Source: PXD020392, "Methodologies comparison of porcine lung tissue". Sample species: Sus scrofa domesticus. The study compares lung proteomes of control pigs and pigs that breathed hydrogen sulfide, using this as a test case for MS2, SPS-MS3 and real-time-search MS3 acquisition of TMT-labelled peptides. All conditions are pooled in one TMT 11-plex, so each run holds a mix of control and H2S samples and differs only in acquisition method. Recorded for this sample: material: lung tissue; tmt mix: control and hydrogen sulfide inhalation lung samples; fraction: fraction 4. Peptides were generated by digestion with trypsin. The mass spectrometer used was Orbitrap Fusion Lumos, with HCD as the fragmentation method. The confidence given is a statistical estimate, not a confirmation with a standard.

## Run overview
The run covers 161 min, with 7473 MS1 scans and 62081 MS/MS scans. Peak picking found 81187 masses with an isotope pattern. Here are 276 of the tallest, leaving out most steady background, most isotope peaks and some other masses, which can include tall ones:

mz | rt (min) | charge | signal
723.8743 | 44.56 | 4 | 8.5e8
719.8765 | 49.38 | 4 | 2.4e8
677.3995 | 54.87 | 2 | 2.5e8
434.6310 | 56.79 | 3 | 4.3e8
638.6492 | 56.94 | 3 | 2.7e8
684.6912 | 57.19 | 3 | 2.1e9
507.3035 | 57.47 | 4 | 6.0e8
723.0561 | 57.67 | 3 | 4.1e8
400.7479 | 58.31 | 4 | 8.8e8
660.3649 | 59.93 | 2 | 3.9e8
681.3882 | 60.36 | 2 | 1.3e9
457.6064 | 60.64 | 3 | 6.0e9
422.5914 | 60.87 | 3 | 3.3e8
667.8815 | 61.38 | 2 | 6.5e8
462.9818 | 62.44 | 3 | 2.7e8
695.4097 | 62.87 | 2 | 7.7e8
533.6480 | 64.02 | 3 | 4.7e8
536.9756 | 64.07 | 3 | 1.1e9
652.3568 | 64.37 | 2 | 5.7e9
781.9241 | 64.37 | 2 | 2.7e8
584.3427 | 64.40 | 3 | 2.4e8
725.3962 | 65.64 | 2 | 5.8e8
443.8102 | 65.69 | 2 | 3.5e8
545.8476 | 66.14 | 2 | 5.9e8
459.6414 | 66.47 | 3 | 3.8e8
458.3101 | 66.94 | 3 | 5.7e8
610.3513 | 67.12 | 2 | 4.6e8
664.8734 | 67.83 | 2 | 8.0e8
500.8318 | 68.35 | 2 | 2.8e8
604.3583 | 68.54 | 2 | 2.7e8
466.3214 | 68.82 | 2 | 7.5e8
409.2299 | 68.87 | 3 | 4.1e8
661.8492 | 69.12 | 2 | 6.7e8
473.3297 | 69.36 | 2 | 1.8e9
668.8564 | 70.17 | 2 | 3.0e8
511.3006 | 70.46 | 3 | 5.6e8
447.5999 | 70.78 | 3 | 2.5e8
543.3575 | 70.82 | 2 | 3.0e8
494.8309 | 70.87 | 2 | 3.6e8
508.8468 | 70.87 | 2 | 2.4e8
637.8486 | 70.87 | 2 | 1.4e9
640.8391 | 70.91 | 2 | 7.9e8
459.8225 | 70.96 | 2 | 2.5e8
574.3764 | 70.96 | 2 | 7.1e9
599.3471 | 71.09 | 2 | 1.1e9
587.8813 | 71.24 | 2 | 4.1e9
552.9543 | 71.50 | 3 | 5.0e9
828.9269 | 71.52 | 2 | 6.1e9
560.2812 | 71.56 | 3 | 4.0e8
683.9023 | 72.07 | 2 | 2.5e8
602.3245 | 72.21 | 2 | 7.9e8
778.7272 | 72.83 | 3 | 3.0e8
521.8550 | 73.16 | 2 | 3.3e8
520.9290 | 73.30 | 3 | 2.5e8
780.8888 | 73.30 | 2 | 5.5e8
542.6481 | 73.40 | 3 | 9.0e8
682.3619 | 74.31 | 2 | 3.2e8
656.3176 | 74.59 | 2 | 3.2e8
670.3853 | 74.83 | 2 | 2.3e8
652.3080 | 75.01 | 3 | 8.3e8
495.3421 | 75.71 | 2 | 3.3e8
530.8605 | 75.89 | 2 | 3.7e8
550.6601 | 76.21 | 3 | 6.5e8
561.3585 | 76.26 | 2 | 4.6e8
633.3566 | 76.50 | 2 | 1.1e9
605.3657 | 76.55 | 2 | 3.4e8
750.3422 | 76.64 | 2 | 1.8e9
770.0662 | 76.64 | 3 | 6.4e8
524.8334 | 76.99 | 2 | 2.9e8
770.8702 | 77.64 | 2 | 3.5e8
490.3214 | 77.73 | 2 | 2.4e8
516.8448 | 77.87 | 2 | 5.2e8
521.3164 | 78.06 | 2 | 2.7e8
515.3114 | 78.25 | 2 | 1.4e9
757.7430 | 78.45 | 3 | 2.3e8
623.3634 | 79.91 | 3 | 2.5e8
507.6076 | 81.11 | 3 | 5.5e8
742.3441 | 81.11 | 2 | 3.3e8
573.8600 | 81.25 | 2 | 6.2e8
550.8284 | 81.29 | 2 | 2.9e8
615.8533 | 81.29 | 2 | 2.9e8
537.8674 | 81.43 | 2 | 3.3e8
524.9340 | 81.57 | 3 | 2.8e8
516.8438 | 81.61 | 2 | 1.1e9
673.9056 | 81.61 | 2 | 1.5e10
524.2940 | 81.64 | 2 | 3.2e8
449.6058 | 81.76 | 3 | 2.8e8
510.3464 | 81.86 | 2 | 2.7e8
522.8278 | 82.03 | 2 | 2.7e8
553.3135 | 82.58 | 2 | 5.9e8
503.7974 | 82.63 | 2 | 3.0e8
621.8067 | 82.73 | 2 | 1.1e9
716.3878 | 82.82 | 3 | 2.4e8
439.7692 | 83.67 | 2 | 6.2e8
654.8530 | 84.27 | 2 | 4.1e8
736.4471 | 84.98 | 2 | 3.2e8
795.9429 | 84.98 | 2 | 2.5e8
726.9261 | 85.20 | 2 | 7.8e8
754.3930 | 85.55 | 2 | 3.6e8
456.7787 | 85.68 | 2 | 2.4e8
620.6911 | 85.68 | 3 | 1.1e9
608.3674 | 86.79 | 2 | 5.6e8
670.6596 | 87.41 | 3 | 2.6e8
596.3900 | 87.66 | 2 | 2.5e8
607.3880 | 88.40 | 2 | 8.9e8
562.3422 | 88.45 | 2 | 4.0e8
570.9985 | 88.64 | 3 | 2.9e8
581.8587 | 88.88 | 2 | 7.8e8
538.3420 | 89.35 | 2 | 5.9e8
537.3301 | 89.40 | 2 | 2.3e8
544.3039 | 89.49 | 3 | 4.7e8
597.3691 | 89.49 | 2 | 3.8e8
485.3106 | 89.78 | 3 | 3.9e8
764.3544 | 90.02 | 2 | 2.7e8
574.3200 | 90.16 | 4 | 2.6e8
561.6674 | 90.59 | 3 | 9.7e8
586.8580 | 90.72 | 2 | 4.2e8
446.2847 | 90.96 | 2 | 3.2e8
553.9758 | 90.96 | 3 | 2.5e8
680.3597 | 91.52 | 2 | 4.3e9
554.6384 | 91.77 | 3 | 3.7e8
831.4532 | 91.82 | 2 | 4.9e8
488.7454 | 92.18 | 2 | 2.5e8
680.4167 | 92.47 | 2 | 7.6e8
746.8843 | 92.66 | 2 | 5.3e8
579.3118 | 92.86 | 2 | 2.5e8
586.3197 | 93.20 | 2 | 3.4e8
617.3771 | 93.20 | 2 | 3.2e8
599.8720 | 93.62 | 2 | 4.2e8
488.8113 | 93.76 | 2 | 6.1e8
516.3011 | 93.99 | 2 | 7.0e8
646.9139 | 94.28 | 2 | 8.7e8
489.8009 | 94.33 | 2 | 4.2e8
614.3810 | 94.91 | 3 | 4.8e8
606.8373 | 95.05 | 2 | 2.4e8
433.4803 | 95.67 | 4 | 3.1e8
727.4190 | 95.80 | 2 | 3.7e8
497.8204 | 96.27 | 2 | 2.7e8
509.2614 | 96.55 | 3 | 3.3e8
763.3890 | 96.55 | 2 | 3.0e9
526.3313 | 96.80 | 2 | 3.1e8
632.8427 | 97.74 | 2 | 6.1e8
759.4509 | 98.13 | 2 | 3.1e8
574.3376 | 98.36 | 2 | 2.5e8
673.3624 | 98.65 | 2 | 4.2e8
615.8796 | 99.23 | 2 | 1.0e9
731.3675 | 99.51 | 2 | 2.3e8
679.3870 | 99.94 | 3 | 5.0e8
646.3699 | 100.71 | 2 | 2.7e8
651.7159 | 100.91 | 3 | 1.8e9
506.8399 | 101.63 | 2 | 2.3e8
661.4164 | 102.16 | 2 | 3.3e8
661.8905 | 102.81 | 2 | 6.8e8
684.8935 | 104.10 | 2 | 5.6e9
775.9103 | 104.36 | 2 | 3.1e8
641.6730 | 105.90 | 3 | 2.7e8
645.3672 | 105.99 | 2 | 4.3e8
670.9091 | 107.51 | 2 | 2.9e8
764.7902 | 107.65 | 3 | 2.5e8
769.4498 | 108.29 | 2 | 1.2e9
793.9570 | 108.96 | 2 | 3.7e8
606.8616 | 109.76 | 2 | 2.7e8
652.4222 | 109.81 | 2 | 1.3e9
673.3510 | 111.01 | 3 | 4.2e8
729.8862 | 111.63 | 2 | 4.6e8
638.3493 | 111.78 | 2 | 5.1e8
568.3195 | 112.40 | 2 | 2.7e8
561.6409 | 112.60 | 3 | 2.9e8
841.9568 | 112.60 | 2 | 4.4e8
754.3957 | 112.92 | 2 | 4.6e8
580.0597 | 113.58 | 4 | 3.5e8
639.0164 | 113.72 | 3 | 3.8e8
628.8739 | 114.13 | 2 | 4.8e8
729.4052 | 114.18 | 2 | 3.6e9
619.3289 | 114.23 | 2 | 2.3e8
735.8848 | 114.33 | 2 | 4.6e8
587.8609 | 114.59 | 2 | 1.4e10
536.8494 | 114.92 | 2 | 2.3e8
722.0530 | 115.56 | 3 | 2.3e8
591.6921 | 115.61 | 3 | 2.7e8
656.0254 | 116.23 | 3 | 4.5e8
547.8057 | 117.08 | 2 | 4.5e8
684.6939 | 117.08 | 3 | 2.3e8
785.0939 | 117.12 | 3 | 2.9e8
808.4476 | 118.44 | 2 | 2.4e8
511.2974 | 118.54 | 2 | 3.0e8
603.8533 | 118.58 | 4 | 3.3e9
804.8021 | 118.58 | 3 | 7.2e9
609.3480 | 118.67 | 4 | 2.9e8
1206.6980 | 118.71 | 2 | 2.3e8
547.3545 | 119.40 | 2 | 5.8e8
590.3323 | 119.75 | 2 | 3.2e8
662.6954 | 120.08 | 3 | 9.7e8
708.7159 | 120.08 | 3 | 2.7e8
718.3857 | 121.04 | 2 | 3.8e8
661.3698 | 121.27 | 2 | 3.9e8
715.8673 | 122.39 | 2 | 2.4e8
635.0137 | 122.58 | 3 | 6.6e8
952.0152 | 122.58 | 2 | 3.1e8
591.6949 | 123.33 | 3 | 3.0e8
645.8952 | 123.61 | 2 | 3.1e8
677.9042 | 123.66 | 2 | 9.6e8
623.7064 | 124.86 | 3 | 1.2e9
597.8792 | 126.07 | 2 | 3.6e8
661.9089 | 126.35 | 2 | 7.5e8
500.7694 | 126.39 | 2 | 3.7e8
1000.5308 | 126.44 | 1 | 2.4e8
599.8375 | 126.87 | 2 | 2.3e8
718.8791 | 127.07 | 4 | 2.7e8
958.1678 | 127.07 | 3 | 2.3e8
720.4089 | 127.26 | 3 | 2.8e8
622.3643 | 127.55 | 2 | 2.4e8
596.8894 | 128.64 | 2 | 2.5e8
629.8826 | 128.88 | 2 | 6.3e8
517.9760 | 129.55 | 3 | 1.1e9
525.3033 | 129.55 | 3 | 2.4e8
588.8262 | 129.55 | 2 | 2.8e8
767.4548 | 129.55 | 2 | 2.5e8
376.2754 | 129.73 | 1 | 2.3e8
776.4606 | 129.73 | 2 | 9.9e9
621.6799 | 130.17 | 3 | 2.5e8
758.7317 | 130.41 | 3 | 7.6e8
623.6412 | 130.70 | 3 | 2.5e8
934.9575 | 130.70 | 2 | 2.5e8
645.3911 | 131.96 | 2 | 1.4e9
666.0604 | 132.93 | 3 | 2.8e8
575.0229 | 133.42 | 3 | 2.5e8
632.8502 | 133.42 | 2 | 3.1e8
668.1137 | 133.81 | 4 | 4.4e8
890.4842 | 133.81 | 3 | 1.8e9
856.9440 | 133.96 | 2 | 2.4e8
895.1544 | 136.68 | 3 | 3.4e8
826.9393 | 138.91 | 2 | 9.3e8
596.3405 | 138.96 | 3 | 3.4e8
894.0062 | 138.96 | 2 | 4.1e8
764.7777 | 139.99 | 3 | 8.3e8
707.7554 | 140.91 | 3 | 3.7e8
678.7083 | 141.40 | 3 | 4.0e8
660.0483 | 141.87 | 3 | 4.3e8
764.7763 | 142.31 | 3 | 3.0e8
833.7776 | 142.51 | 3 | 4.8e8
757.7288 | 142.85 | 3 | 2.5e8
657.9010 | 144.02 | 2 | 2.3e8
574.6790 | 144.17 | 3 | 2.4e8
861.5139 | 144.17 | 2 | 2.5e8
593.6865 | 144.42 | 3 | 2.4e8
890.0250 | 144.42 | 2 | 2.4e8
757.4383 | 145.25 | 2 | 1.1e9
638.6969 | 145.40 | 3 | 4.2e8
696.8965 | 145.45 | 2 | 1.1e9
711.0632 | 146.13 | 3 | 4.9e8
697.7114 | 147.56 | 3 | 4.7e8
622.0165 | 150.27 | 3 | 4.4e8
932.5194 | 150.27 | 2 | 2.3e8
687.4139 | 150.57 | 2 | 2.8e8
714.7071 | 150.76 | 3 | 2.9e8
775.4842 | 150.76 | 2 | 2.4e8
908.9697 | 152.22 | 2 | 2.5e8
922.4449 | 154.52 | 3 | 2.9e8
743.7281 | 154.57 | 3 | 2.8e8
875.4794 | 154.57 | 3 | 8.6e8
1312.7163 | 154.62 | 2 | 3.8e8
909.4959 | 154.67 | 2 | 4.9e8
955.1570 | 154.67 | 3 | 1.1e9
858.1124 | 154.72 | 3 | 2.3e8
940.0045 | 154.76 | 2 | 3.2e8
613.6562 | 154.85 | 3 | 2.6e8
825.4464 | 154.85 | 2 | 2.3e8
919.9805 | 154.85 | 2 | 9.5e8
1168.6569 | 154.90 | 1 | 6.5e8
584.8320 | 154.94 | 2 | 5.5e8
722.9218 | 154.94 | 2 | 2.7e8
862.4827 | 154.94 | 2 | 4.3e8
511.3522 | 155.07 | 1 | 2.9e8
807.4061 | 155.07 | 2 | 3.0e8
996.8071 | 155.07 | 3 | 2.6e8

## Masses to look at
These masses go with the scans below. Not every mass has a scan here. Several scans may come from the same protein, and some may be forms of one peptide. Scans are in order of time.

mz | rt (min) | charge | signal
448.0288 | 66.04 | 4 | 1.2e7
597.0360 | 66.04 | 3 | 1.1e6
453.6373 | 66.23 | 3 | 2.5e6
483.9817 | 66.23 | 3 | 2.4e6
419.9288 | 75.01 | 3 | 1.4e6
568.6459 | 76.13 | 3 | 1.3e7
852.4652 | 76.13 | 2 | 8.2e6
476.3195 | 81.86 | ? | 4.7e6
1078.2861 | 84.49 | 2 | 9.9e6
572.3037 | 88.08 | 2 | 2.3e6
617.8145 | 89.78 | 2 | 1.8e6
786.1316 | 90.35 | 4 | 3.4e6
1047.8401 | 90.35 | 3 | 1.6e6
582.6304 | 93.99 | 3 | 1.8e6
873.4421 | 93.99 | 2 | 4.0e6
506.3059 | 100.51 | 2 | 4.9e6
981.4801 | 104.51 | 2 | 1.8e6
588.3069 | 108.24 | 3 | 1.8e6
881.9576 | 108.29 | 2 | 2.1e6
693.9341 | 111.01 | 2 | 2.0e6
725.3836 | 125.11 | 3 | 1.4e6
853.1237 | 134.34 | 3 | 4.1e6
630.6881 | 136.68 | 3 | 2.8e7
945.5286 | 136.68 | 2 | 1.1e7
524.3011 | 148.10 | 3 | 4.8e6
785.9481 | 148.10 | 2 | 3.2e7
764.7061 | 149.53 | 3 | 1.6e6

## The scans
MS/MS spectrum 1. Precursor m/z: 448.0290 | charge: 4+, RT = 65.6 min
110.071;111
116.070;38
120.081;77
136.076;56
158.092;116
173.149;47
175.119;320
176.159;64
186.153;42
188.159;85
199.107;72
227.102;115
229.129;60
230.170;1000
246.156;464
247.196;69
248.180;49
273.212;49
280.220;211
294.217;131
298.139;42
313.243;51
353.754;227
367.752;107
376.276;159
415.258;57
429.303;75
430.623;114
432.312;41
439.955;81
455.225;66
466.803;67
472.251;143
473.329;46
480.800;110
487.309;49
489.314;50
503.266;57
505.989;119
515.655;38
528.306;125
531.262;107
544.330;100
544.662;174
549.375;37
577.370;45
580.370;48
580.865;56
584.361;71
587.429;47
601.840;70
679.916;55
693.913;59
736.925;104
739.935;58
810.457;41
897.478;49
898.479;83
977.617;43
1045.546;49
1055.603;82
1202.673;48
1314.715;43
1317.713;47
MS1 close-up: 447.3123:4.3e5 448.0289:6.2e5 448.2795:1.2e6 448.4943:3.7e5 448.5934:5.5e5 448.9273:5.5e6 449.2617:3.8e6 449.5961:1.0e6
Sequence: [TMT6plex]-K[TMT6plex]FPEK[TMT6plex]PEAR 99%
From: Spliceosome associated factor 3, U4/U6 recycling protein (SART3, A0A8D0UMI7)
Fragment matches:
  230.170 whole tag
  246.156 y2
  175.119 y1
  472.251 y4
  294.217 b1^2+
  528.306 y7^2+
  158.092 y1-NH3
  480.800 b4^2+
  367.752 b2^2+
  1055.603 y7
  439.955 b5^3+
  120.081 imm(F)
  584.361 int(PEK[TMT6plex])
  601.840 y8^2+
  455.225 y4-NH3
  229.129 y2-NH3
  415.258 y5^2+
  1202.673 y8
  587.429 b1
  298.139 int(PEA)
  810.457 int(PEK[TMT6plex]PE)

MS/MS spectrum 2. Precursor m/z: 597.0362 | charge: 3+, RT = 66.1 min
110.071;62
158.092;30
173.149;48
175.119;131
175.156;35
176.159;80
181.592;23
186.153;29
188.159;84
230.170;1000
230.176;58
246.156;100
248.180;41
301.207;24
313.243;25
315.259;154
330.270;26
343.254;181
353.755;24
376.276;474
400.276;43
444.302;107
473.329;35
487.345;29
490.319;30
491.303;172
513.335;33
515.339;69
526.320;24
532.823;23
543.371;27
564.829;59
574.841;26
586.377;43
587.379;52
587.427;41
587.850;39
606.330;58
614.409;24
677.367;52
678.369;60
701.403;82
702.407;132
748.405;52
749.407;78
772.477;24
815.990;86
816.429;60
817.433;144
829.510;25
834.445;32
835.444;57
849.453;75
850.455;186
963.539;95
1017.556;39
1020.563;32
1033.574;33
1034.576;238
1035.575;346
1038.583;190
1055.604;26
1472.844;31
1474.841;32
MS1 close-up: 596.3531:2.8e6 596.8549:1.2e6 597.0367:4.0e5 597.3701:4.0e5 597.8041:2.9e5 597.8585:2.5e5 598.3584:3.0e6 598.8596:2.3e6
The same neutral mass as scan 1, at another charge. Shared peaks include that scan's b1, y1, y2 and y7.
Sequence: [TMT6plex]-K[TMT6plex]FPEK[TMT6plex]PEAR 90%
From: Spliceosome associated factor 3, U4/U6 recycling protein (SART3, A0A8D0UMI7)
Fragment matches:
  230.170 whole tag
  1038.583 y7-NH3
  175.119 y1
  246.156 y2
  587.427 b1
  158.092 y1-NH3
  1055.604 y7
  829.510 y5
  772.477 b7^2+
Likely also present: [TMT6plex]-LTAADDK[TMT6plex], charge 2, m/z 596.35; its peaks: y1 376.276, b2 444.302, y2 491.303, b3 515.339, b4 586.377, y3 606.330, y4 677.367, b5 701.403, y5 748.405, b6 816.429, y6 849.453

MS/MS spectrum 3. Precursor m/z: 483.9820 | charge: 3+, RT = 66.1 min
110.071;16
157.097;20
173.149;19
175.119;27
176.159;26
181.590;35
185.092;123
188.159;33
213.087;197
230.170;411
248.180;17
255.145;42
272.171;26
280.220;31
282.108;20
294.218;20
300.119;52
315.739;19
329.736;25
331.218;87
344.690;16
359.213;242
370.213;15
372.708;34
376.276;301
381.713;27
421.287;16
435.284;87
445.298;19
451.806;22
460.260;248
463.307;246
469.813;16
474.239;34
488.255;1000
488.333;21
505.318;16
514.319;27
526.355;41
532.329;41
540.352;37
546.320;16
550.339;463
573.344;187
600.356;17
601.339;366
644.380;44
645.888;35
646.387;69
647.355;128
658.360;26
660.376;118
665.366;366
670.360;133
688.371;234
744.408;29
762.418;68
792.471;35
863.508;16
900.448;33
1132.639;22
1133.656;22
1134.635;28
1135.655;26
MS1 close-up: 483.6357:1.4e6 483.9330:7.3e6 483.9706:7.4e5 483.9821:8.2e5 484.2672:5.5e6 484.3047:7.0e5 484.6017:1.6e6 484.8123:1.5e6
Sequence: [TMT6plex]-K[TMT6plex]APGGPLVPR 90%
From: Spliceosome associated factor 3, U4/U6 recycling protein (SART3, A0A8D0UMI7)
Fragment matches:
  230.170 whole tag
  435.284 b5^2+
  255.145 y2-NH3
  540.352 b7^2+
  792.471 y8
  175.119 y1
  272.171 y2
  329.736 b2^2+
  294.218 b1^2+
  863.508 y9
Likely also present: [TMT6plex]-EEISPDSSK[TMT6plex], charge 3, m/z 483.93; its peaks: y1 376.276, y2 463.307, b2 488.255, y3 550.339, b3 601.339, y4 665.366, b4 688.371, y5 762.418, b6 900.448

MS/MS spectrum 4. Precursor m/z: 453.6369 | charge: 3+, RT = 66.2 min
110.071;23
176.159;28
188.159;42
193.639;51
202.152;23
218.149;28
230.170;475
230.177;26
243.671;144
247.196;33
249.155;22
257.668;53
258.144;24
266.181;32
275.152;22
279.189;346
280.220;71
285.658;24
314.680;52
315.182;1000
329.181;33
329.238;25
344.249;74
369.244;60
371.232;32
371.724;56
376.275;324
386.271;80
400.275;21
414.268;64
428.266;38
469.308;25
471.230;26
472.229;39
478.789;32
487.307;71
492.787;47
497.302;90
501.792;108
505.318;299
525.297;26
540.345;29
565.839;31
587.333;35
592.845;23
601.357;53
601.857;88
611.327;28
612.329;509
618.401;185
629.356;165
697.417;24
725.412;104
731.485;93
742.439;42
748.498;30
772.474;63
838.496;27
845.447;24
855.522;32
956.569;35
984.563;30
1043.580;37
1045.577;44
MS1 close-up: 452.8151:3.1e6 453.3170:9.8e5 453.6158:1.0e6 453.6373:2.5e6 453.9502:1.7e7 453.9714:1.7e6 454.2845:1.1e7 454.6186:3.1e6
Sequence: [TMT6plex]-RGASLLRK[TMT6plex] 60%; [TMT6plex]-QRILLEK[TMT6plex] picked at isotope +1 20%
More than one sequence is compatible with the scan.
From: Multiple coagulation factor deficiency 2, ER cargo receptor complex subunit (MCFD2, A0A4X1SHY2), if the peptide is right
Fragment matches (first sequence):
  230.170 whole tag
  376.275 y1
  497.302 b3-NH3
  386.271 b1
  414.268 b6^2+
  601.357 b4
  257.668 b3^2+
  193.639 b1^2+
  697.417 b5-NH3
  249.155 b3-NH3^2+

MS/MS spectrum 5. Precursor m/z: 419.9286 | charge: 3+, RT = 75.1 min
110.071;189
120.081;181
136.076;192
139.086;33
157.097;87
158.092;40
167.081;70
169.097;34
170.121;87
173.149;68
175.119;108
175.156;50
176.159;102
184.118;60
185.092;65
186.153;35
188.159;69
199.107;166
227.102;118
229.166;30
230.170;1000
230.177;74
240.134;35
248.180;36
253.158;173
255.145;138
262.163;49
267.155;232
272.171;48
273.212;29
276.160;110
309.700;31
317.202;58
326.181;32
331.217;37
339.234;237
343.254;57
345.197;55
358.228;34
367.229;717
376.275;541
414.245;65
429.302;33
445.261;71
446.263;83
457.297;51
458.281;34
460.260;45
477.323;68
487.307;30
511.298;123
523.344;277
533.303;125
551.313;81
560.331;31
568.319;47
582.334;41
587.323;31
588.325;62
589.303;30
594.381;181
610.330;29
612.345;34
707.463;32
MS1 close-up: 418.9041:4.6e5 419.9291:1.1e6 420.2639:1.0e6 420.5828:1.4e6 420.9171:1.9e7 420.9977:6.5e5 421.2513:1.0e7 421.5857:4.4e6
Sequence: [TMT6plex]-HPSLAFK[TMT6plex] 98%
From: F-box only protein 21 (A0A480U669)
Fragment matches:
  230.170 whole tag
  367.229 b1
  376.275 y1
  523.344 y2
  339.234 a1
  267.155 b3-H2O^2+
  110.071 imm(H)
  120.081 imm(F)
  594.381 y3
  533.303 b3-H2O
  276.160 b3^2+
  157.097 int(PS-CO)
  551.313 b3
  167.081 int(PS-H2O)
  185.092 int(PS)
  184.118 b1^2+
  707.463 y4

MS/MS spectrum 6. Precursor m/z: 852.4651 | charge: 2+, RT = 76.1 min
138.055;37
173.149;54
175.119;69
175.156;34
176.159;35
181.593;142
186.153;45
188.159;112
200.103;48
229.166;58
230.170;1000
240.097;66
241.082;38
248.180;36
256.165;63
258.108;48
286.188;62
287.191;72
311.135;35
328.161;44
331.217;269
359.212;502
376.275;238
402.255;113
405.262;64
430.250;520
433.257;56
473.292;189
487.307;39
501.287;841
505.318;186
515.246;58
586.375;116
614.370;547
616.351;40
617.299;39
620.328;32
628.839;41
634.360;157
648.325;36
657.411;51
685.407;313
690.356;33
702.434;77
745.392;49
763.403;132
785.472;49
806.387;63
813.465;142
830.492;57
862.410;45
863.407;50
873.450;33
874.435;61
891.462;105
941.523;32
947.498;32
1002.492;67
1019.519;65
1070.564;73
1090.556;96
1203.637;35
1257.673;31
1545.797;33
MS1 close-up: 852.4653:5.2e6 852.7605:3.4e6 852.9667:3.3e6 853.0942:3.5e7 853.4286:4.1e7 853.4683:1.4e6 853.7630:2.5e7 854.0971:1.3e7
Sequence: [TMT6plex]-EAALAQQEEEK[TMT6plex] 99%
From: Spliceosome associated factor 3, U4/U6 recycling protein (SART3, A0A8D0UMI7)
Fragment matches:
  230.170 whole tag
  501.287 b3
  614.370 b4
  430.250 b2
  359.212 b1
  685.407 b5
  331.217 a1
  376.275 y1
  473.292 a3
  505.318 y2
  634.360 y3
  813.465 b6
  763.403 y4
  586.375 a4
  402.255 a2
  891.462 y5
  1090.556 y7
  1070.564 b8
  1002.492 y6-NH3
  240.097 int(QE-H2O)
  1019.519 y6
  256.165 int(AAL)
  874.435 y5-NH3
  657.411 a5
  785.472 a6
  745.392 y4-H2O
  258.108 int(QE)
  200.103 int(AQ)
  328.161 int(AQQ)
  628.839 y9-H2O^2+
  616.351 y3-H2O
  487.307 y2-H2O
  1203.637 y8
  873.450 y5-H2O
  941.523 b7

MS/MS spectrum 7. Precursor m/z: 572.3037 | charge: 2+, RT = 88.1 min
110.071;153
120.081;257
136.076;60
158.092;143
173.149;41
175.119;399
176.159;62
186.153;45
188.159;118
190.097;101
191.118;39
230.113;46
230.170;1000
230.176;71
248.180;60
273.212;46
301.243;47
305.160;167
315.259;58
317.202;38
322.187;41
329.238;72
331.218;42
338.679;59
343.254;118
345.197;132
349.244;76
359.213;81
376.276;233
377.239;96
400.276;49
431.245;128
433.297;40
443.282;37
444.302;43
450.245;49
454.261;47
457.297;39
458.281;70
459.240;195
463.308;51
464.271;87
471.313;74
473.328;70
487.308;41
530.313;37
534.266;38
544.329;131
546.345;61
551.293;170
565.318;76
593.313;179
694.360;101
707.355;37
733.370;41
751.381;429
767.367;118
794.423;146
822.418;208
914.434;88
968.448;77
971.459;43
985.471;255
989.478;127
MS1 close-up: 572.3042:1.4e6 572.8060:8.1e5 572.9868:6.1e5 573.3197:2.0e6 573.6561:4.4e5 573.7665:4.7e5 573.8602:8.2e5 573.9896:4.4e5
Sequence: [TMT6plex]-FSETGAFR 99%
From: BRCA1-A complex subunit RAP80 (HK3, A0A8D0ZB89)
Fragment matches:
  230.170 whole tag
  751.381 b5
  175.119 y1
  120.081 imm(F)
  822.418 b6
  593.313 b3
  551.293 y5
  305.160 y2-NH3
  794.423 a6
  158.092 y1-NH3
  767.367 y7
  694.360 b4
  377.239 b1
  464.271 b2
  349.244 a1
  565.318 a3
  450.245 y4
  230.113 int(TGA)
  322.187 y2
  733.370 b5-H2O
  534.266 y5-NH3

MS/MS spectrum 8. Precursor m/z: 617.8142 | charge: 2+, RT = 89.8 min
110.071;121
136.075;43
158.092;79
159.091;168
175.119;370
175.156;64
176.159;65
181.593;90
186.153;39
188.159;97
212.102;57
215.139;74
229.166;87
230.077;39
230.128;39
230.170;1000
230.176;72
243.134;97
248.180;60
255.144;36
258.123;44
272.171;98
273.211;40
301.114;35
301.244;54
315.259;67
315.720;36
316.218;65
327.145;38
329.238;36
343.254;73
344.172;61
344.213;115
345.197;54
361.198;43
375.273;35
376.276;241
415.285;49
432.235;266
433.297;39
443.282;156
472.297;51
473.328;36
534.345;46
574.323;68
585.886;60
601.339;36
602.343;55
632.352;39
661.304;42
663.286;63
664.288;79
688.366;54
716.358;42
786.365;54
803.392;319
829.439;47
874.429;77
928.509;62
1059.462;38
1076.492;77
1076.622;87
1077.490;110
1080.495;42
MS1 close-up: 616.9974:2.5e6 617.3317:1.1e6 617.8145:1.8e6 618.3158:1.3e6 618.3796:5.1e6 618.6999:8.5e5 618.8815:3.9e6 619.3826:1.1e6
Sequence: [TMT6plex]-NVMNDAWR 99%
From: Insulin-degrading enzyme (IDE, A0A0B8RVT7)
Fragment matches:
  230.170 whole tag
  175.119 y1
  803.392 b5
  432.235 y3
  159.091 imm(W)
  443.282 b2
  344.213 b1
  158.092 y1-NH3
  874.429 b6
  574.323 b3
  316.218 a1
  344.172 y2-NH3
  786.365 b5-NH3
  688.366 b4
  415.285 a2
  361.198 y2
  661.304 y5
  301.114 int(NDA)

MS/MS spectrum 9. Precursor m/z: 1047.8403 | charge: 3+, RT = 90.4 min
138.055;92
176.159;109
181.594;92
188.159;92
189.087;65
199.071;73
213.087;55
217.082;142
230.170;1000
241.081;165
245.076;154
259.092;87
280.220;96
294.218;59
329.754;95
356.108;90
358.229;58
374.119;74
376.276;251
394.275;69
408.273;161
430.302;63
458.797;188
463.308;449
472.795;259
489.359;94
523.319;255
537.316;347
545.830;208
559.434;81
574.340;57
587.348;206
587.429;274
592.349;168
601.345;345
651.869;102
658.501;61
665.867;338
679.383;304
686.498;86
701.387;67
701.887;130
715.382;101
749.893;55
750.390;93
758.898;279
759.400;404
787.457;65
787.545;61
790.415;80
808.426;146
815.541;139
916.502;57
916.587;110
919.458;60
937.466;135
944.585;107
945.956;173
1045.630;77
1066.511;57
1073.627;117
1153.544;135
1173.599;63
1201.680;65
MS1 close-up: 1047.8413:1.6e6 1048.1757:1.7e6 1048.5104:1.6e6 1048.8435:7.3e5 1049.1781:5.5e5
Sequence: [TMT6plex]-K[TMT6plex]VEEEQEADEEDVSEEESESK[TMT6plex] 99%
From: Thioredoxin-related transmembrane protein 1 (TMX1, A0A4X1SEH4)
Fragment matches:
  230.170 whole tag
  463.308 y2
  759.400 b9^2+ iso1
  537.316 b5^2+
  601.345 b6^2+
  665.867 b7^2+
  679.383 y4
  758.898 b9^2+
  587.429 b1
  472.795 b4^2+
  376.276 y1
  592.349 y3
  241.081 int(EE-H2O)
  408.273 b3^2+
  245.076 int(DE)
  808.426 y5
  217.082 int(SE)
  815.541 b3
  937.466 y6
  1153.544 y8
  1073.627 b5
  916.587 a4
  944.585 b4
  750.390 b9-NH3^2+
  356.108 int(DEE-H2O)
  259.092 int(EE)
  686.498 b2
  559.434 a1
  790.415 y5-H2O
  1045.630 a5
  374.119 int(DEE)
  199.071 int(SE-H2O)
  701.387 b8^2+
  189.087 int(SE-CO)
  1201.680 b6
  658.501 a2
  787.545 a3
  919.458 y6-H2O
  294.218 b1^2+
  574.340 y3-H2O
  1066.511 y7
  749.893 b9-H2O^2+

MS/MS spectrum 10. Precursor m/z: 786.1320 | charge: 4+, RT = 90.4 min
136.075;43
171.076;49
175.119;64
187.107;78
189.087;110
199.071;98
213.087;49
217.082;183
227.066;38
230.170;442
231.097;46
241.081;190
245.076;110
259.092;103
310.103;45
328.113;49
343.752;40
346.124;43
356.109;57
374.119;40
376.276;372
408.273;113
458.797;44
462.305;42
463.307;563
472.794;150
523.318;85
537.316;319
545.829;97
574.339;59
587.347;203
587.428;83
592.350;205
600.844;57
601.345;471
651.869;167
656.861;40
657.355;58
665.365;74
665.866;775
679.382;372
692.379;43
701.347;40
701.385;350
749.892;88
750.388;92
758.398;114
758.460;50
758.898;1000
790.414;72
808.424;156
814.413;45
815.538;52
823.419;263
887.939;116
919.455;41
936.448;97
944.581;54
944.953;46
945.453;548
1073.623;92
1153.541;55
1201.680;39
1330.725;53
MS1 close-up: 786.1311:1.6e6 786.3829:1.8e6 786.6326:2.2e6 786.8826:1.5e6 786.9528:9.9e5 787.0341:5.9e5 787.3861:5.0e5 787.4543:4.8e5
Same neutral mass as scan 9, in a different charge state and at about the same time. Recurring here: that scan's b8^2+, b9^2+, y1, y2, y3, y4, y5 and y8.
Sequence: [TMT6plex]-K[TMT6plex]VEEEQEADEEDVSEEESESK[TMT6plex] 99%
From: Thioredoxin-related transmembrane protein 1 (TMX1, A0A4X1SEH4)
Fragment matches:
  758.898 b9^2+
  665.866 b7^2+
  463.307 y2
  945.453 b12^2+
  601.345 b6^2+
  230.170 whole tag
  376.276 y1
  679.382 y4
  701.385 b8^2+
  537.316 b5^2+
  823.419 b10^2+
  592.350 y3
  241.081 int(EE-H2O)
  217.082 int(SE)
  808.424 y5
  472.794 b4^2+
  887.939 b11^2+
  408.273 b3^2+
  189.087 int(SE-CO)
  245.076 int(DE)
  259.092 int(EE)
  199.071 int(SE-H2O)
  936.448 b12-H2O^2+
  750.388 b9-NH3^2+
  1073.623 b5
  749.892 b9-H2O^2+
  587.428 b1
  187.107 int(VS)
  790.414 y5-H2O
  574.339 y3-H2O
  657.355 b7-NH3^2+
  356.109 int(DEE-H2O)
  1153.541 y8
  944.581 b4
  1330.725 b7
  815.538 b3
  328.113 int(SEE-H2O)
  231.097 int(EE-CO)
  814.413 b10-H2O^2+
  346.124 int(SEE)
  692.379 b8-H2O^2+
  919.455 y6-H2O
  374.119 int(DEE)
  343.752 b2^2+
  656.861 b7-H2O^2+
  1201.680 b6
  227.066 int(DE-H2O)

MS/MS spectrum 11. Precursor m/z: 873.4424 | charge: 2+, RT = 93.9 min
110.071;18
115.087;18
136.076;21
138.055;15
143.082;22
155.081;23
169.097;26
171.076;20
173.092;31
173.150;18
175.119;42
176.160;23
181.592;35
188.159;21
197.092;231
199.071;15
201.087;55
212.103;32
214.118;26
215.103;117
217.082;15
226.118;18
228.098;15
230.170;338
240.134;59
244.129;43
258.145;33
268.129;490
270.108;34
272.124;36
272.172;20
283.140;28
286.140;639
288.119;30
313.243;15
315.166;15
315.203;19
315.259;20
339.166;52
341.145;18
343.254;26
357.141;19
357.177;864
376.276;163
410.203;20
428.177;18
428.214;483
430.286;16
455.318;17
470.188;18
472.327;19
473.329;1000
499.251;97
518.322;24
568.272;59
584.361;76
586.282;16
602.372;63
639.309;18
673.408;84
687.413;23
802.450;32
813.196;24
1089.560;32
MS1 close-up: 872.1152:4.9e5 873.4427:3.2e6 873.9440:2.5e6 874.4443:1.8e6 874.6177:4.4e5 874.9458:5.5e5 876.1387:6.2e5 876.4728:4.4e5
Sequence: [Acetyl]-ATAAAASASEAEAEPK[TMT6plex] 99%
From: Spliceosome associated factor 3, U4/U6 recycling protein (SART3, A0A8D0UMI7)
Fragment matches:
  473.329 y2
  357.177 b4
  286.140 b3
  268.129 b3-H2O
  428.214 b5
  230.170 whole tag
  197.092 b2-H2O
  376.276 y1
  215.103 b2
  499.251 b6
  673.408 y4
  584.361 y3-H2O
  602.372 y3
  568.272 b7-H2O
  201.087 int(EA)
  339.166 b4-H2O
  244.129 int(TAA)
  272.124 int(AEA)
  270.108 int(ASE-H2O)
  258.145 a3
  802.450 y5
  1089.560 y8
  173.092 int(TA)
  288.119 int(ASE)
  214.118 int(AAA)
  155.081 int(TA-H2O)
  143.082 int(AA)
  410.203 b5-H2O
  639.309 b8-H2O
  115.087 int(AA-CO)
  226.118 int(TAA-H2O)
  455.318 y2-H2O
  586.282 b7
  315.166 int(TAAA)
  217.082 int(SE)
  199.071 int(SE-H2O)

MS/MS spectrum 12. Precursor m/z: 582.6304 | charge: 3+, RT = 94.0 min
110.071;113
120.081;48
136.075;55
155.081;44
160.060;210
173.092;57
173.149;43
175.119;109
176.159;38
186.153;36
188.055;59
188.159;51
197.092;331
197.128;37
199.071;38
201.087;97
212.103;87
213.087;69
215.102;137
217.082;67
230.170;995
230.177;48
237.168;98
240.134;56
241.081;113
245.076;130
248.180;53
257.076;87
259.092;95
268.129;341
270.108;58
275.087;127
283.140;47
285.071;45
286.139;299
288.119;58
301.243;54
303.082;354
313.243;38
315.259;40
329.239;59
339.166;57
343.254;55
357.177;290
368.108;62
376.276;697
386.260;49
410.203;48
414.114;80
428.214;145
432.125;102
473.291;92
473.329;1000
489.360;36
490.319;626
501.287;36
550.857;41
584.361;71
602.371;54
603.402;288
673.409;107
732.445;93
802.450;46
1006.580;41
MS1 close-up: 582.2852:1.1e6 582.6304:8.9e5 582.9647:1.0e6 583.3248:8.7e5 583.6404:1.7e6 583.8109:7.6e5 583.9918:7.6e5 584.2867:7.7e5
Same neutral mass as scan 11, at another charge and at about the same time. The peaks in common include scan 11's b3, b4, b5, y1, y2, y3, y4 and y5.
Sequence: [Acetyl]-ATAAAASASEAEAEPK[TMT6plex] 99%
From: Spliceosome associated factor 3, U4/U6 recycling protein (SART3, A0A8D0UMI7)
Fragment matches:
  473.329 y2
  230.170 whole tag
  376.276 y1
  268.129 b3-H2O
  197.092 b2-H2O
  286.139 b3
  357.177 b4
  428.214 b5
  215.102 b2
  673.409 y4
  237.168 y2^2+
  201.087 int(EA)
  584.361 y3-H2O
  217.082 int(SE)
  270.108 int(ASE-H2O)
  288.119 int(ASE)
  339.166 b4-H2O
  173.092 int(TA)
  602.371 y3
  410.203 b5-H2O
  802.450 y5
  155.081 int(TA-H2O)
  199.071 int(SE-H2O)

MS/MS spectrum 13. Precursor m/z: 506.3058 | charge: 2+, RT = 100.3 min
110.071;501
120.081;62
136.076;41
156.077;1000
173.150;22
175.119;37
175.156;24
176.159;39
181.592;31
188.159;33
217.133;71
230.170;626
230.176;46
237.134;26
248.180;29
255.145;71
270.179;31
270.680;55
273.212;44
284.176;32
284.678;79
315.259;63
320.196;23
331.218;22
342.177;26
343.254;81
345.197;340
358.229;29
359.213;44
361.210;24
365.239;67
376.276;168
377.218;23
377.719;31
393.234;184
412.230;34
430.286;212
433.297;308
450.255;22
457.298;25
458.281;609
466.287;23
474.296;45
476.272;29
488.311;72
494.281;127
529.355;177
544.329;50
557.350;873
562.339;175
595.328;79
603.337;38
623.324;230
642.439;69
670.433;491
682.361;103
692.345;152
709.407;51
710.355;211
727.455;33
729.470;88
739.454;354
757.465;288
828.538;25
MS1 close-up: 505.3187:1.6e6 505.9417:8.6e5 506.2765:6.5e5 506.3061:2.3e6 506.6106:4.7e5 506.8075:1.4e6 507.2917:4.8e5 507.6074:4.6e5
Sequence: [TMT6plex]-DLVLSVH 98%
From: Spliceosome associated factor 3, U4/U6 recycling protein (SART3, A0A8D0UMI7)
Fragment matches:
  156.077 y1
  557.350 b3
  230.170 whole tag
  458.281 b2
  110.071 imm(H)
  670.433 b4
  739.454 b5-H2O
  345.197 b1
  757.465 b5
  430.286 a2
  529.355 a3
  729.470 a5
  255.145 y2
  642.439 a4
  237.134 y2-H2O
  342.177 y3

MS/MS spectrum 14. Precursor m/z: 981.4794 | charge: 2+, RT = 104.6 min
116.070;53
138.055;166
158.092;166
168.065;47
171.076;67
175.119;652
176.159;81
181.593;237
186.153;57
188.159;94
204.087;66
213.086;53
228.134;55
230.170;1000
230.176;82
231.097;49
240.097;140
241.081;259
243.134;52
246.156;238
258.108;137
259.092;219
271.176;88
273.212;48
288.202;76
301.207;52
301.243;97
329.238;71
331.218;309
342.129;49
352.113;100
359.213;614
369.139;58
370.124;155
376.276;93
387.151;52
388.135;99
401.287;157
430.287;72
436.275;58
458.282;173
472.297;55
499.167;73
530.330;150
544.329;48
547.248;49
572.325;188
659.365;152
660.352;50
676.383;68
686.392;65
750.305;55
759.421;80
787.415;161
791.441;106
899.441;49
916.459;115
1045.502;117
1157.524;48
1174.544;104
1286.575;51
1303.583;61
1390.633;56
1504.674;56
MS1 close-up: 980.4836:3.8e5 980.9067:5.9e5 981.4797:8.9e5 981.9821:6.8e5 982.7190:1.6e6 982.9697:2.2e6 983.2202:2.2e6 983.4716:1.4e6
Sequence: [TMT6plex]-EVNSQEEEEEELLR 99%
From: BRCA1-A complex subunit RAP80 (HK3, A0A8D0ZB89)
Fragment matches:
  230.170 whole tag
  175.119 y1
  359.213 b1
  331.218 a1
  241.081 int(EE-H2O)
  259.092 int(EE)
  572.325 b3
  458.282 b2
  158.092 y1-NH3
  787.415 b5
  401.287 y3
  370.124 int(EEE-H2O)
  530.330 y4
  240.097 int(QE-H2O)
  258.108 int(QE)
  1045.502 b7
  916.459 b6
  1174.544 b8
  388.135 int(EEE)
  271.176 y2-NH3
  759.421 a5
  288.202 y2
  430.287 a2
  1303.583 b9
  369.139 int(QEE-H2O)
  1390.633 y11
  1504.674 y12
  387.151 int(QEE)
  243.134 int(EL)
  231.097 int(EE-CO)
  1157.524 b8-NH3
  544.329 a3

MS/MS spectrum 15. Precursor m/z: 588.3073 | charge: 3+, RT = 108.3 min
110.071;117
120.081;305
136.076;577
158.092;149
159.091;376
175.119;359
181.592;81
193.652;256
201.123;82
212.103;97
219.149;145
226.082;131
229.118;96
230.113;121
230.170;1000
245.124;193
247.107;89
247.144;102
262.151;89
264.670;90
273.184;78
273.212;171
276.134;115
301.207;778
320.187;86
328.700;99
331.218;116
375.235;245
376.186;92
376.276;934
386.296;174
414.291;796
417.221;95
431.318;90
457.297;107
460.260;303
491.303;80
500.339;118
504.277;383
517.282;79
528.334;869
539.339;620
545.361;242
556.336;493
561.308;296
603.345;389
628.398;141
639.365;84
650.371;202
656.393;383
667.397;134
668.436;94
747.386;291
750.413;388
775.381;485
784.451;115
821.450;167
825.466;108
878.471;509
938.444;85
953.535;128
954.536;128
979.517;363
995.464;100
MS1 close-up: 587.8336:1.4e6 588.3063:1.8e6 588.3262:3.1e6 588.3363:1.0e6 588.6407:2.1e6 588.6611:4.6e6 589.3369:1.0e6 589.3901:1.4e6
Sequence: [TMT6plex]-TEEWYGTQYK[TMT6plex] 99%
From: Insulin-degrading enzyme (IDE, A0A0B8RVT7)
Fragment matches:
  230.170 whole tag
  376.276 y1
  539.339 y2
  136.076 imm(Y)
  775.381 b4
  159.091 imm(W)
  460.260 b2
  561.308 a3
  747.386 a4
  650.371 y3-NH3
  667.397 y3
  331.218 b1
  825.466 y5
  995.464 b6
  938.444 b5
Likely also present: [TMT6plex]-AINQQTGAFVEISR, charge 3, m/z 588.33; its peaks: y1 175.119, y2 262.151, y3 375.235, b2 414.291, y4 504.277, b3 528.334, y5 603.345, b4 656.393, y6 750.413, b5 784.451, y7 821.450, y8 878.471, y9 979.517

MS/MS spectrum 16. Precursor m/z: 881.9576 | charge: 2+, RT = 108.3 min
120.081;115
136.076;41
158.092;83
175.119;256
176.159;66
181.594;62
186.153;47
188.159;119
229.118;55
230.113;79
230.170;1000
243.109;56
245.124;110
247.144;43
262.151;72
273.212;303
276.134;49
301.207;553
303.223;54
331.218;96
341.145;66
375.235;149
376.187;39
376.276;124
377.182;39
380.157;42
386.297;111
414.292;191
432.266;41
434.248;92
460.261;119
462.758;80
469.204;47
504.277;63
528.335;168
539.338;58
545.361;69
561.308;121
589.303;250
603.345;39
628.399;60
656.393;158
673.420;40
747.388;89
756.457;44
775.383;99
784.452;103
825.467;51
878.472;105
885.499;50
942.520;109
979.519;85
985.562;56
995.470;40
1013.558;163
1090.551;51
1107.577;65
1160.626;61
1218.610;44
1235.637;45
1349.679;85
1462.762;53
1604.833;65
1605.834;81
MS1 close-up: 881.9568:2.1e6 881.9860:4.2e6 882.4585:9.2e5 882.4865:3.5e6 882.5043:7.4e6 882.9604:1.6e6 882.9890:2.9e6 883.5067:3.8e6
The same neutral mass as scan 15, in a different charge state and at about the same time. The peaks in common include scan 15's b1, b2, b4, b6, y1, y2 and y5.
Sequence: [TMT6plex]-TEEWYGTQYK[TMT6plex] 99%
From: Insulin-degrading enzyme (IDE, A0A0B8RVT7)
Fragment matches:
  230.170 whole tag
  589.303 b3
  376.276 y1
  561.308 a3
  460.261 b2
  775.383 b4
  331.218 b1
  747.388 a4
  539.338 y2
  303.223 a1
  825.467 y5
  432.266 a2
  136.076 imm(Y)
  995.470 b6
Likely also present: [TMT6plex]-AINQQTGAFVEISR, charge 2, m/z 881.99; its peaks: y1 175.119, y2 262.151, y3 375.235, b2 414.292, y4 504.277, b3 528.335, y5 603.345, b4 656.393, b5 784.452, y8 878.472, b6 885.499, b7 942.520, y9 979.519, b8 1013.558, y10 1107.577, b9 1160.626, y11 1235.637, y12 1349.679, y13 1462.762

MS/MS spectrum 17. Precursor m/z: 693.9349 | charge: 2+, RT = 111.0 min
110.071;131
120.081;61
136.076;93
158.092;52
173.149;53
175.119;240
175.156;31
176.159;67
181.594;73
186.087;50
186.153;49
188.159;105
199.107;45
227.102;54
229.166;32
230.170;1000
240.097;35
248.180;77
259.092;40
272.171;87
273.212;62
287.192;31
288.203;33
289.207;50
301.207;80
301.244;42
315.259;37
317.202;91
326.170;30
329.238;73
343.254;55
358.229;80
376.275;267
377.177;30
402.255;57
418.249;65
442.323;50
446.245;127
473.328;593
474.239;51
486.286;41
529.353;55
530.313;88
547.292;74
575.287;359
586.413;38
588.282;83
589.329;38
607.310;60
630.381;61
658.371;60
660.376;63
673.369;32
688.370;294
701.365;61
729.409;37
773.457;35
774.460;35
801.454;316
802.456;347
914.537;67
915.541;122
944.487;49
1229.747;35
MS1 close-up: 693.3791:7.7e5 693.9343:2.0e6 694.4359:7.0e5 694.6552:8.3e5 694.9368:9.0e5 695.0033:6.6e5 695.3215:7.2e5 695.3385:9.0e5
Sequence: [TMT6plex]-SEEILIPK[TMT6plex] 99%
From: Zinc finger CCCH domain-containing protein 7A (ZC3H7A, A0A287B4P9)
Fragment matches:
  230.170 whole tag
  473.328 y2
  575.287 b3
  801.454 b5
  688.370 b4
  376.275 y1
  446.245 b2
  317.202 b1
  547.292 a3
  914.537 b6
  418.249 a2
  660.376 a4
  289.207 a1
  586.413 y3
  774.460 a5 iso1
  773.457 a5

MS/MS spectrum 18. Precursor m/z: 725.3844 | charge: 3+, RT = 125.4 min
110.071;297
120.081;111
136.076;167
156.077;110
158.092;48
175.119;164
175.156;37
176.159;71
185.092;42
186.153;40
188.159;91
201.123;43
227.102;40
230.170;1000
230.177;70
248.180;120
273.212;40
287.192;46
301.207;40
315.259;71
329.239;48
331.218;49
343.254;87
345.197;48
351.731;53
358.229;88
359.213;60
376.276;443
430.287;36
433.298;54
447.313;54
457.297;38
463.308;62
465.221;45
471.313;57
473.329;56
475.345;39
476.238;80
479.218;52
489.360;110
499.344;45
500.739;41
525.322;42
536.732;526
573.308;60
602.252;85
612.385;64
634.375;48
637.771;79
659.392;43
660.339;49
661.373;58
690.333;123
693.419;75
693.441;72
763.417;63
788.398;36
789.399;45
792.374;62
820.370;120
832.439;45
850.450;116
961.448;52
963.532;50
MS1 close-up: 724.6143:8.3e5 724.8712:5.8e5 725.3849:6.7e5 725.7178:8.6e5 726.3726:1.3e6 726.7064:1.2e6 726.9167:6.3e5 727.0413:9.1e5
Sequence: [TMT6plex]-DVESC[Carbamidomethyl]HDMAALNILK[TMT6plex] 99%
From: Double-stranded RNA-binding protein Staufen homolog 1 (STAU1, A0A8D1FYP1)
Fragment matches:
  230.170 whole tag
  536.732 b7^2+
  376.276 y1
  110.071 imm(H)
  820.370 b5
  489.360 y2
  602.252 b8^2+
  637.771 b9^2+
  792.374 a5
  573.308 b3
  479.218 b6^2+
  660.339 b4
  345.197 b1

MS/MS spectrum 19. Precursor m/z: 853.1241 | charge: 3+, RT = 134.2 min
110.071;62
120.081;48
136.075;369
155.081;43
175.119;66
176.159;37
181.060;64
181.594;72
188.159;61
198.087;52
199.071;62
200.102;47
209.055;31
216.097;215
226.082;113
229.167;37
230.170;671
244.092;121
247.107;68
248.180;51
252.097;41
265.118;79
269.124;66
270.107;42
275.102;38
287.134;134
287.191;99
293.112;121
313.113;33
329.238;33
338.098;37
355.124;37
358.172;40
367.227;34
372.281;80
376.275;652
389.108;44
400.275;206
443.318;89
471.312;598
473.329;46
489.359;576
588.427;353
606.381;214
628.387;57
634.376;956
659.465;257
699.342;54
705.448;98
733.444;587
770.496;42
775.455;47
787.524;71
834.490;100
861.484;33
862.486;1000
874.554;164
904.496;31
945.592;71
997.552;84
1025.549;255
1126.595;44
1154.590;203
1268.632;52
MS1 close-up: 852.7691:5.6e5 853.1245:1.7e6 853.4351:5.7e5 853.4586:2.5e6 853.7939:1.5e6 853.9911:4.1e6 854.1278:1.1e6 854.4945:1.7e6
Sequence: [TMT6plex]-GLAYVEYENESQASQAVLK[TMT6plex] 99%
From: Spliceosome associated factor 3, U4/U6 recycling protein (SART3, A0A8D0UMI7)
Fragment matches:
  862.486 b6
  634.376 b4
  230.170 whole tag
  376.275 y1
  471.312 b3
  733.444 b5
  489.359 y2
  136.075 imm(Y)
  588.427 y3
  659.465 y4
  1025.549 b7
  216.097 int(SQ)
  606.381 a4
  400.275 b2
  1154.590 b8
  874.554 y6
  287.134 int(SQA)
  293.112 int(EY)
  244.092 int(EN)
  226.082 int(EN-H2O)
  834.490 a6
  287.191 b1
  705.448 a5
  443.318 a3
  997.552 a7
  372.281 a2
  265.118 int(EY-CO)
  945.592 y7
  787.524 y5
  269.124 int(SQA-H2O)
  1268.632 b9
  198.087 int(SQ-H2O)
  200.102 int(QA)
  1126.595 a8
  770.496 y5-NH3
  358.172 int(ASQA)
  275.102 int(EY-H2O)

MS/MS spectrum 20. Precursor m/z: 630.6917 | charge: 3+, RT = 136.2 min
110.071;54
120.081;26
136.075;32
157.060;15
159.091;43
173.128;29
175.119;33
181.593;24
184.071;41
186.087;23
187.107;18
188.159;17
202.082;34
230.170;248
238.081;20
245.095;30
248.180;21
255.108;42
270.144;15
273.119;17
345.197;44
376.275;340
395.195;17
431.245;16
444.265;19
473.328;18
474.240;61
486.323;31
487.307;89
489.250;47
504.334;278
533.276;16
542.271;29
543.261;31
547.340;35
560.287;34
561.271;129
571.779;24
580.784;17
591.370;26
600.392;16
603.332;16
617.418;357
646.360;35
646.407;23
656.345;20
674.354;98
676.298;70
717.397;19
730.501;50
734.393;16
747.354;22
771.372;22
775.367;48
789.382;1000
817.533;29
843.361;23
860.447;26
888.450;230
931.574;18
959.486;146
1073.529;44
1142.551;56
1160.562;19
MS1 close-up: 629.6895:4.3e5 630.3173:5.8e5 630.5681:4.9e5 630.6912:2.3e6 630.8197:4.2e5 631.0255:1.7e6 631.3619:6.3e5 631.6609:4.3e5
Sequence: [TMT6plex]-DESLDVANSILQK[TMT6plex] 99%
From: 5'-nucleotidase (NT5C3A, A0A8D1KHS5)
Fragment matches:
  789.382 b5
  617.418 y3
  376.275 y1
  504.334 y2
  230.170 whole tag
  888.450 b6
  959.486 b7
  561.271 b3
  674.354 b4
  487.307 y2-NH3
  474.240 b2
  1142.551 b9-H2O
  730.501 y4
  345.197 b1
  1073.529 b8
  255.108 int(ANS-H2O)
  184.071 int(NS-H2O)
  646.360 a4
  202.082 int(NS)
  543.261 b3-H2O
  486.323 y2-H2O
  817.533 y5
  186.087 int(AN)
  771.372 b5-H2O
  656.345 b4-H2O
  1160.562 b9
  931.574 y6
  273.119 int(ANS)
  533.276 a3
  600.392 y3-NH3

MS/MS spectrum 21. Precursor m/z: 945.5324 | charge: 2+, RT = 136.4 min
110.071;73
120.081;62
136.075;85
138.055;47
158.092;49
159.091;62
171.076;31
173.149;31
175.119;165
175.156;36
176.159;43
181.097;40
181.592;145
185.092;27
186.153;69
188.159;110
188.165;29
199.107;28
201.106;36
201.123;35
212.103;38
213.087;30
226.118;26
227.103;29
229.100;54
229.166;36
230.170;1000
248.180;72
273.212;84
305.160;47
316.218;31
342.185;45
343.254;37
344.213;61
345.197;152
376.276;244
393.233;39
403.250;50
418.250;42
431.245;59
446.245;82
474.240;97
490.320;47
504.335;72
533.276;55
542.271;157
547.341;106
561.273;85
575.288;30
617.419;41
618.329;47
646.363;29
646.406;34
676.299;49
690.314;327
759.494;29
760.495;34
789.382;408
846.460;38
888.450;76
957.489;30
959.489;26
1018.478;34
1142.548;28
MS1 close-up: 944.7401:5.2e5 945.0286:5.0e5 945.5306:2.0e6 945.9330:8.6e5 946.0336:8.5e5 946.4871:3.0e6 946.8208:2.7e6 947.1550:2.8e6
The same neutral mass as scan 20, in a different charge state and at about the same time. Recurring here: scan 20's b2, b3, b5, b6, b7, y1, y2 and y3.
Sequence: [TMT6plex]-DESLDVANSILQK[TMT6plex] 99%
From: 5'-nucleotidase (NT5C3A, A0A8D1KHS5)
Fragment matches:
  230.170 whole tag
  789.382 b5
  376.276 y1
  345.197 b1
  474.240 b2
  561.273 b3
  446.245 a2
  888.450 b6
  504.335 y2
  533.276 a3
  617.419 y3
  1142.548 b9-H2O
  959.489 b7
Likely also present: [TMT6plex]-DTEDVPMILVGNK[TMT6plex], charge 2, m/z 945.03; its peaks: y2 490.320, y3 547.341, b3 575.288, y4 646.406, b4 690.314, y5 759.494

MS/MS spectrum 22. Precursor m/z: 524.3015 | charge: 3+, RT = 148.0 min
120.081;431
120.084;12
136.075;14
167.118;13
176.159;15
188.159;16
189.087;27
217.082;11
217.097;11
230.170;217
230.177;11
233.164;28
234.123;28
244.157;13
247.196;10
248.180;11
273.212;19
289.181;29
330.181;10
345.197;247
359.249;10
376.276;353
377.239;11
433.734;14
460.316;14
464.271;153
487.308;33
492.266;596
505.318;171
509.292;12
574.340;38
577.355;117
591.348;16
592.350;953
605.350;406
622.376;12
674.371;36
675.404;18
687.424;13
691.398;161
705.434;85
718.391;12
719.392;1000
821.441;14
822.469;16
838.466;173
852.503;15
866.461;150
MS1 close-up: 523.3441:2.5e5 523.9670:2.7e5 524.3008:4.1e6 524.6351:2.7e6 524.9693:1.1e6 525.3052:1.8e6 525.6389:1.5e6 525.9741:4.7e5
Sequence: [TMT6plex]-DFINFISEK[TMT6plex] 99%
From: Thioredoxin-related transmembrane protein 1 (TMX1, A0A4X1SEH4)
Fragment matches:
  719.392 b4
  592.350 y3
  492.266 b2
  120.081 imm(F)
  605.350 b3
  376.276 y1
  345.197 b1
  230.170 whole tag
  838.466 a5
  505.318 y2
  691.398 a4
  464.271 a2
  866.461 b5
  577.355 a3
  705.434 y4
  574.340 y3-H2O
  487.308 y2-H2O
  189.087 int(SE-CO)
  852.503 y5
  687.424 y4-H2O
  244.157 y2-H2O^2+
  217.082 int(SE)
  359.249 y1-NH3

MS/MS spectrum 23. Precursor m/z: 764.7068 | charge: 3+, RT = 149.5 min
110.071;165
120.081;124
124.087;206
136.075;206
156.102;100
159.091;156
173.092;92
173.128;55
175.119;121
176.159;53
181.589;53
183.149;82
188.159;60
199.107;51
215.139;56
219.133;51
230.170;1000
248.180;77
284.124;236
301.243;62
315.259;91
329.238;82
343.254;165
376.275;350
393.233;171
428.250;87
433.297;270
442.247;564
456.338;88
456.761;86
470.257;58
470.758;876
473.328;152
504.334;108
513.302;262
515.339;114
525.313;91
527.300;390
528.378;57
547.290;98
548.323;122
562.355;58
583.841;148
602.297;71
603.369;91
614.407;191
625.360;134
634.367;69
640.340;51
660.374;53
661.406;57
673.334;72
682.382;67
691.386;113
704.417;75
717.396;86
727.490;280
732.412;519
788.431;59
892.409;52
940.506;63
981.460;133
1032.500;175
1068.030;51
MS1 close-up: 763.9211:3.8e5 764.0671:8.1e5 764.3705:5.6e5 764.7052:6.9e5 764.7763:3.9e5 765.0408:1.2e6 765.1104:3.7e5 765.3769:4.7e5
Sequence: none found

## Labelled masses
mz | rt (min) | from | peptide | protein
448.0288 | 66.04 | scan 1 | [TMT6plex]-K[TMT6plex]FPEK[TMT6plex]PEAR | SART3
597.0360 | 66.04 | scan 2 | [TMT6plex]-K[TMT6plex]FPEK[TMT6plex]PEAR | SART3
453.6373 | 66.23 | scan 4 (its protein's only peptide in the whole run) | [TMT6plex]-RGASLLRK[TMT6plex] (uncertain) | MCFD2, if the peptide is right (rests on one peptide)
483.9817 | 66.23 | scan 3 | [TMT6plex]-K[TMT6plex]APGGPLVPR | SART3
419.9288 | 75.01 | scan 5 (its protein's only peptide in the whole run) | [TMT6plex]-HPSLAFK[TMT6plex] | F-box only protein 21 (A0A480U669) (rests on one peptide)
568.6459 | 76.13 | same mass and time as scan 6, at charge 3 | [TMT6plex]-EAALAQQEEEK[TMT6plex] | SART3
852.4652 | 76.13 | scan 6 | [TMT6plex]-EAALAQQEEEK[TMT6plex] | SART3
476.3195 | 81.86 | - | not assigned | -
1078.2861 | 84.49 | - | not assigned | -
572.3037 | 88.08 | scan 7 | [TMT6plex]-FSETGAFR | HK3
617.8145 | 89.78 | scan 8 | [TMT6plex]-NVMNDAWR | IDE
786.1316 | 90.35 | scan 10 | [TMT6plex]-K[TMT6plex]VEEEQEADEEDVSEEESESK[TMT6plex] | TMX1
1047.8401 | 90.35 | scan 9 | [TMT6plex]-K[TMT6plex]VEEEQEADEEDVSEEESESK[TMT6plex] | TMX1
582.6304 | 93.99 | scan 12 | [Acetyl]-ATAAAASASEAEAEPK[TMT6plex] | SART3
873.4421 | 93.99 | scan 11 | [Acetyl]-ATAAAASASEAEAEPK[TMT6plex] | SART3
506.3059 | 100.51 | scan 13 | [TMT6plex]-DLVLSVH | SART3
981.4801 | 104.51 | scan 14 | [TMT6plex]-EVNSQEEEEEELLR | HK3
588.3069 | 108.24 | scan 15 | [TMT6plex]-TEEWYGTQYK[TMT6plex] | IDE
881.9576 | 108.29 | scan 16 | [TMT6plex]-TEEWYGTQYK[TMT6plex] | IDE
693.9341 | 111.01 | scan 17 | [TMT6plex]-SEEILIPK[TMT6plex] | ZC3H7A
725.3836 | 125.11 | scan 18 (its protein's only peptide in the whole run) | [TMT6plex]-DVESC[Carbamidomethyl]HDMAALNILK[TMT6plex] | STAU1 (rests on one peptide)
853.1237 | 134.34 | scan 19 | [TMT6plex]-GLAYVEYENESQASQAVLK[TMT6plex] | SART3
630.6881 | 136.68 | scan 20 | [TMT6plex]-DESLDVANSILQK[TMT6plex] | NT5C3A
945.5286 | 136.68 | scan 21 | [TMT6plex]-DESLDVANSILQK[TMT6plex] | NT5C3A
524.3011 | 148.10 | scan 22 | [TMT6plex]-DFINFISEK[TMT6plex] | TMX1
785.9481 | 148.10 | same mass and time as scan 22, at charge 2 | [TMT6plex]-DFINFISEK[TMT6plex] | TMX1
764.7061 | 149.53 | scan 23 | not assigned | -

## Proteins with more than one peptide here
- Scans 1, 2, 3, 6, 11, 12, 13 and 19: 6 peptides of Spliceosome associated factor 3, U4/U6 recycling protein (SART3, A0A8D0UMI7). These scans cover residues 2-17, 381-387, 606-616, 856-874 and 896-914 of its 977 residues.
- Scans 7 and 14: 2 peptides of BRCA1-A complex subunit RAP80 (HK3, A0A8D0ZB89). These scans cover residues 139-152 and 686-693 of its 762 residues.
- Scans 8, 15 and 16: 2 peptides of Insulin-degrading enzyme (IDE, A0A0B8RVT7). These scans cover residues 193-200 and 492-501 of its 1019 residues.
- Scans 9, 10 and 22: 2 peptides of Thioredoxin-related transmembrane protein 1 (TMX1, A0A4X1SEH4). These scans cover residues 197-205 and 307-327 of its 353 residues.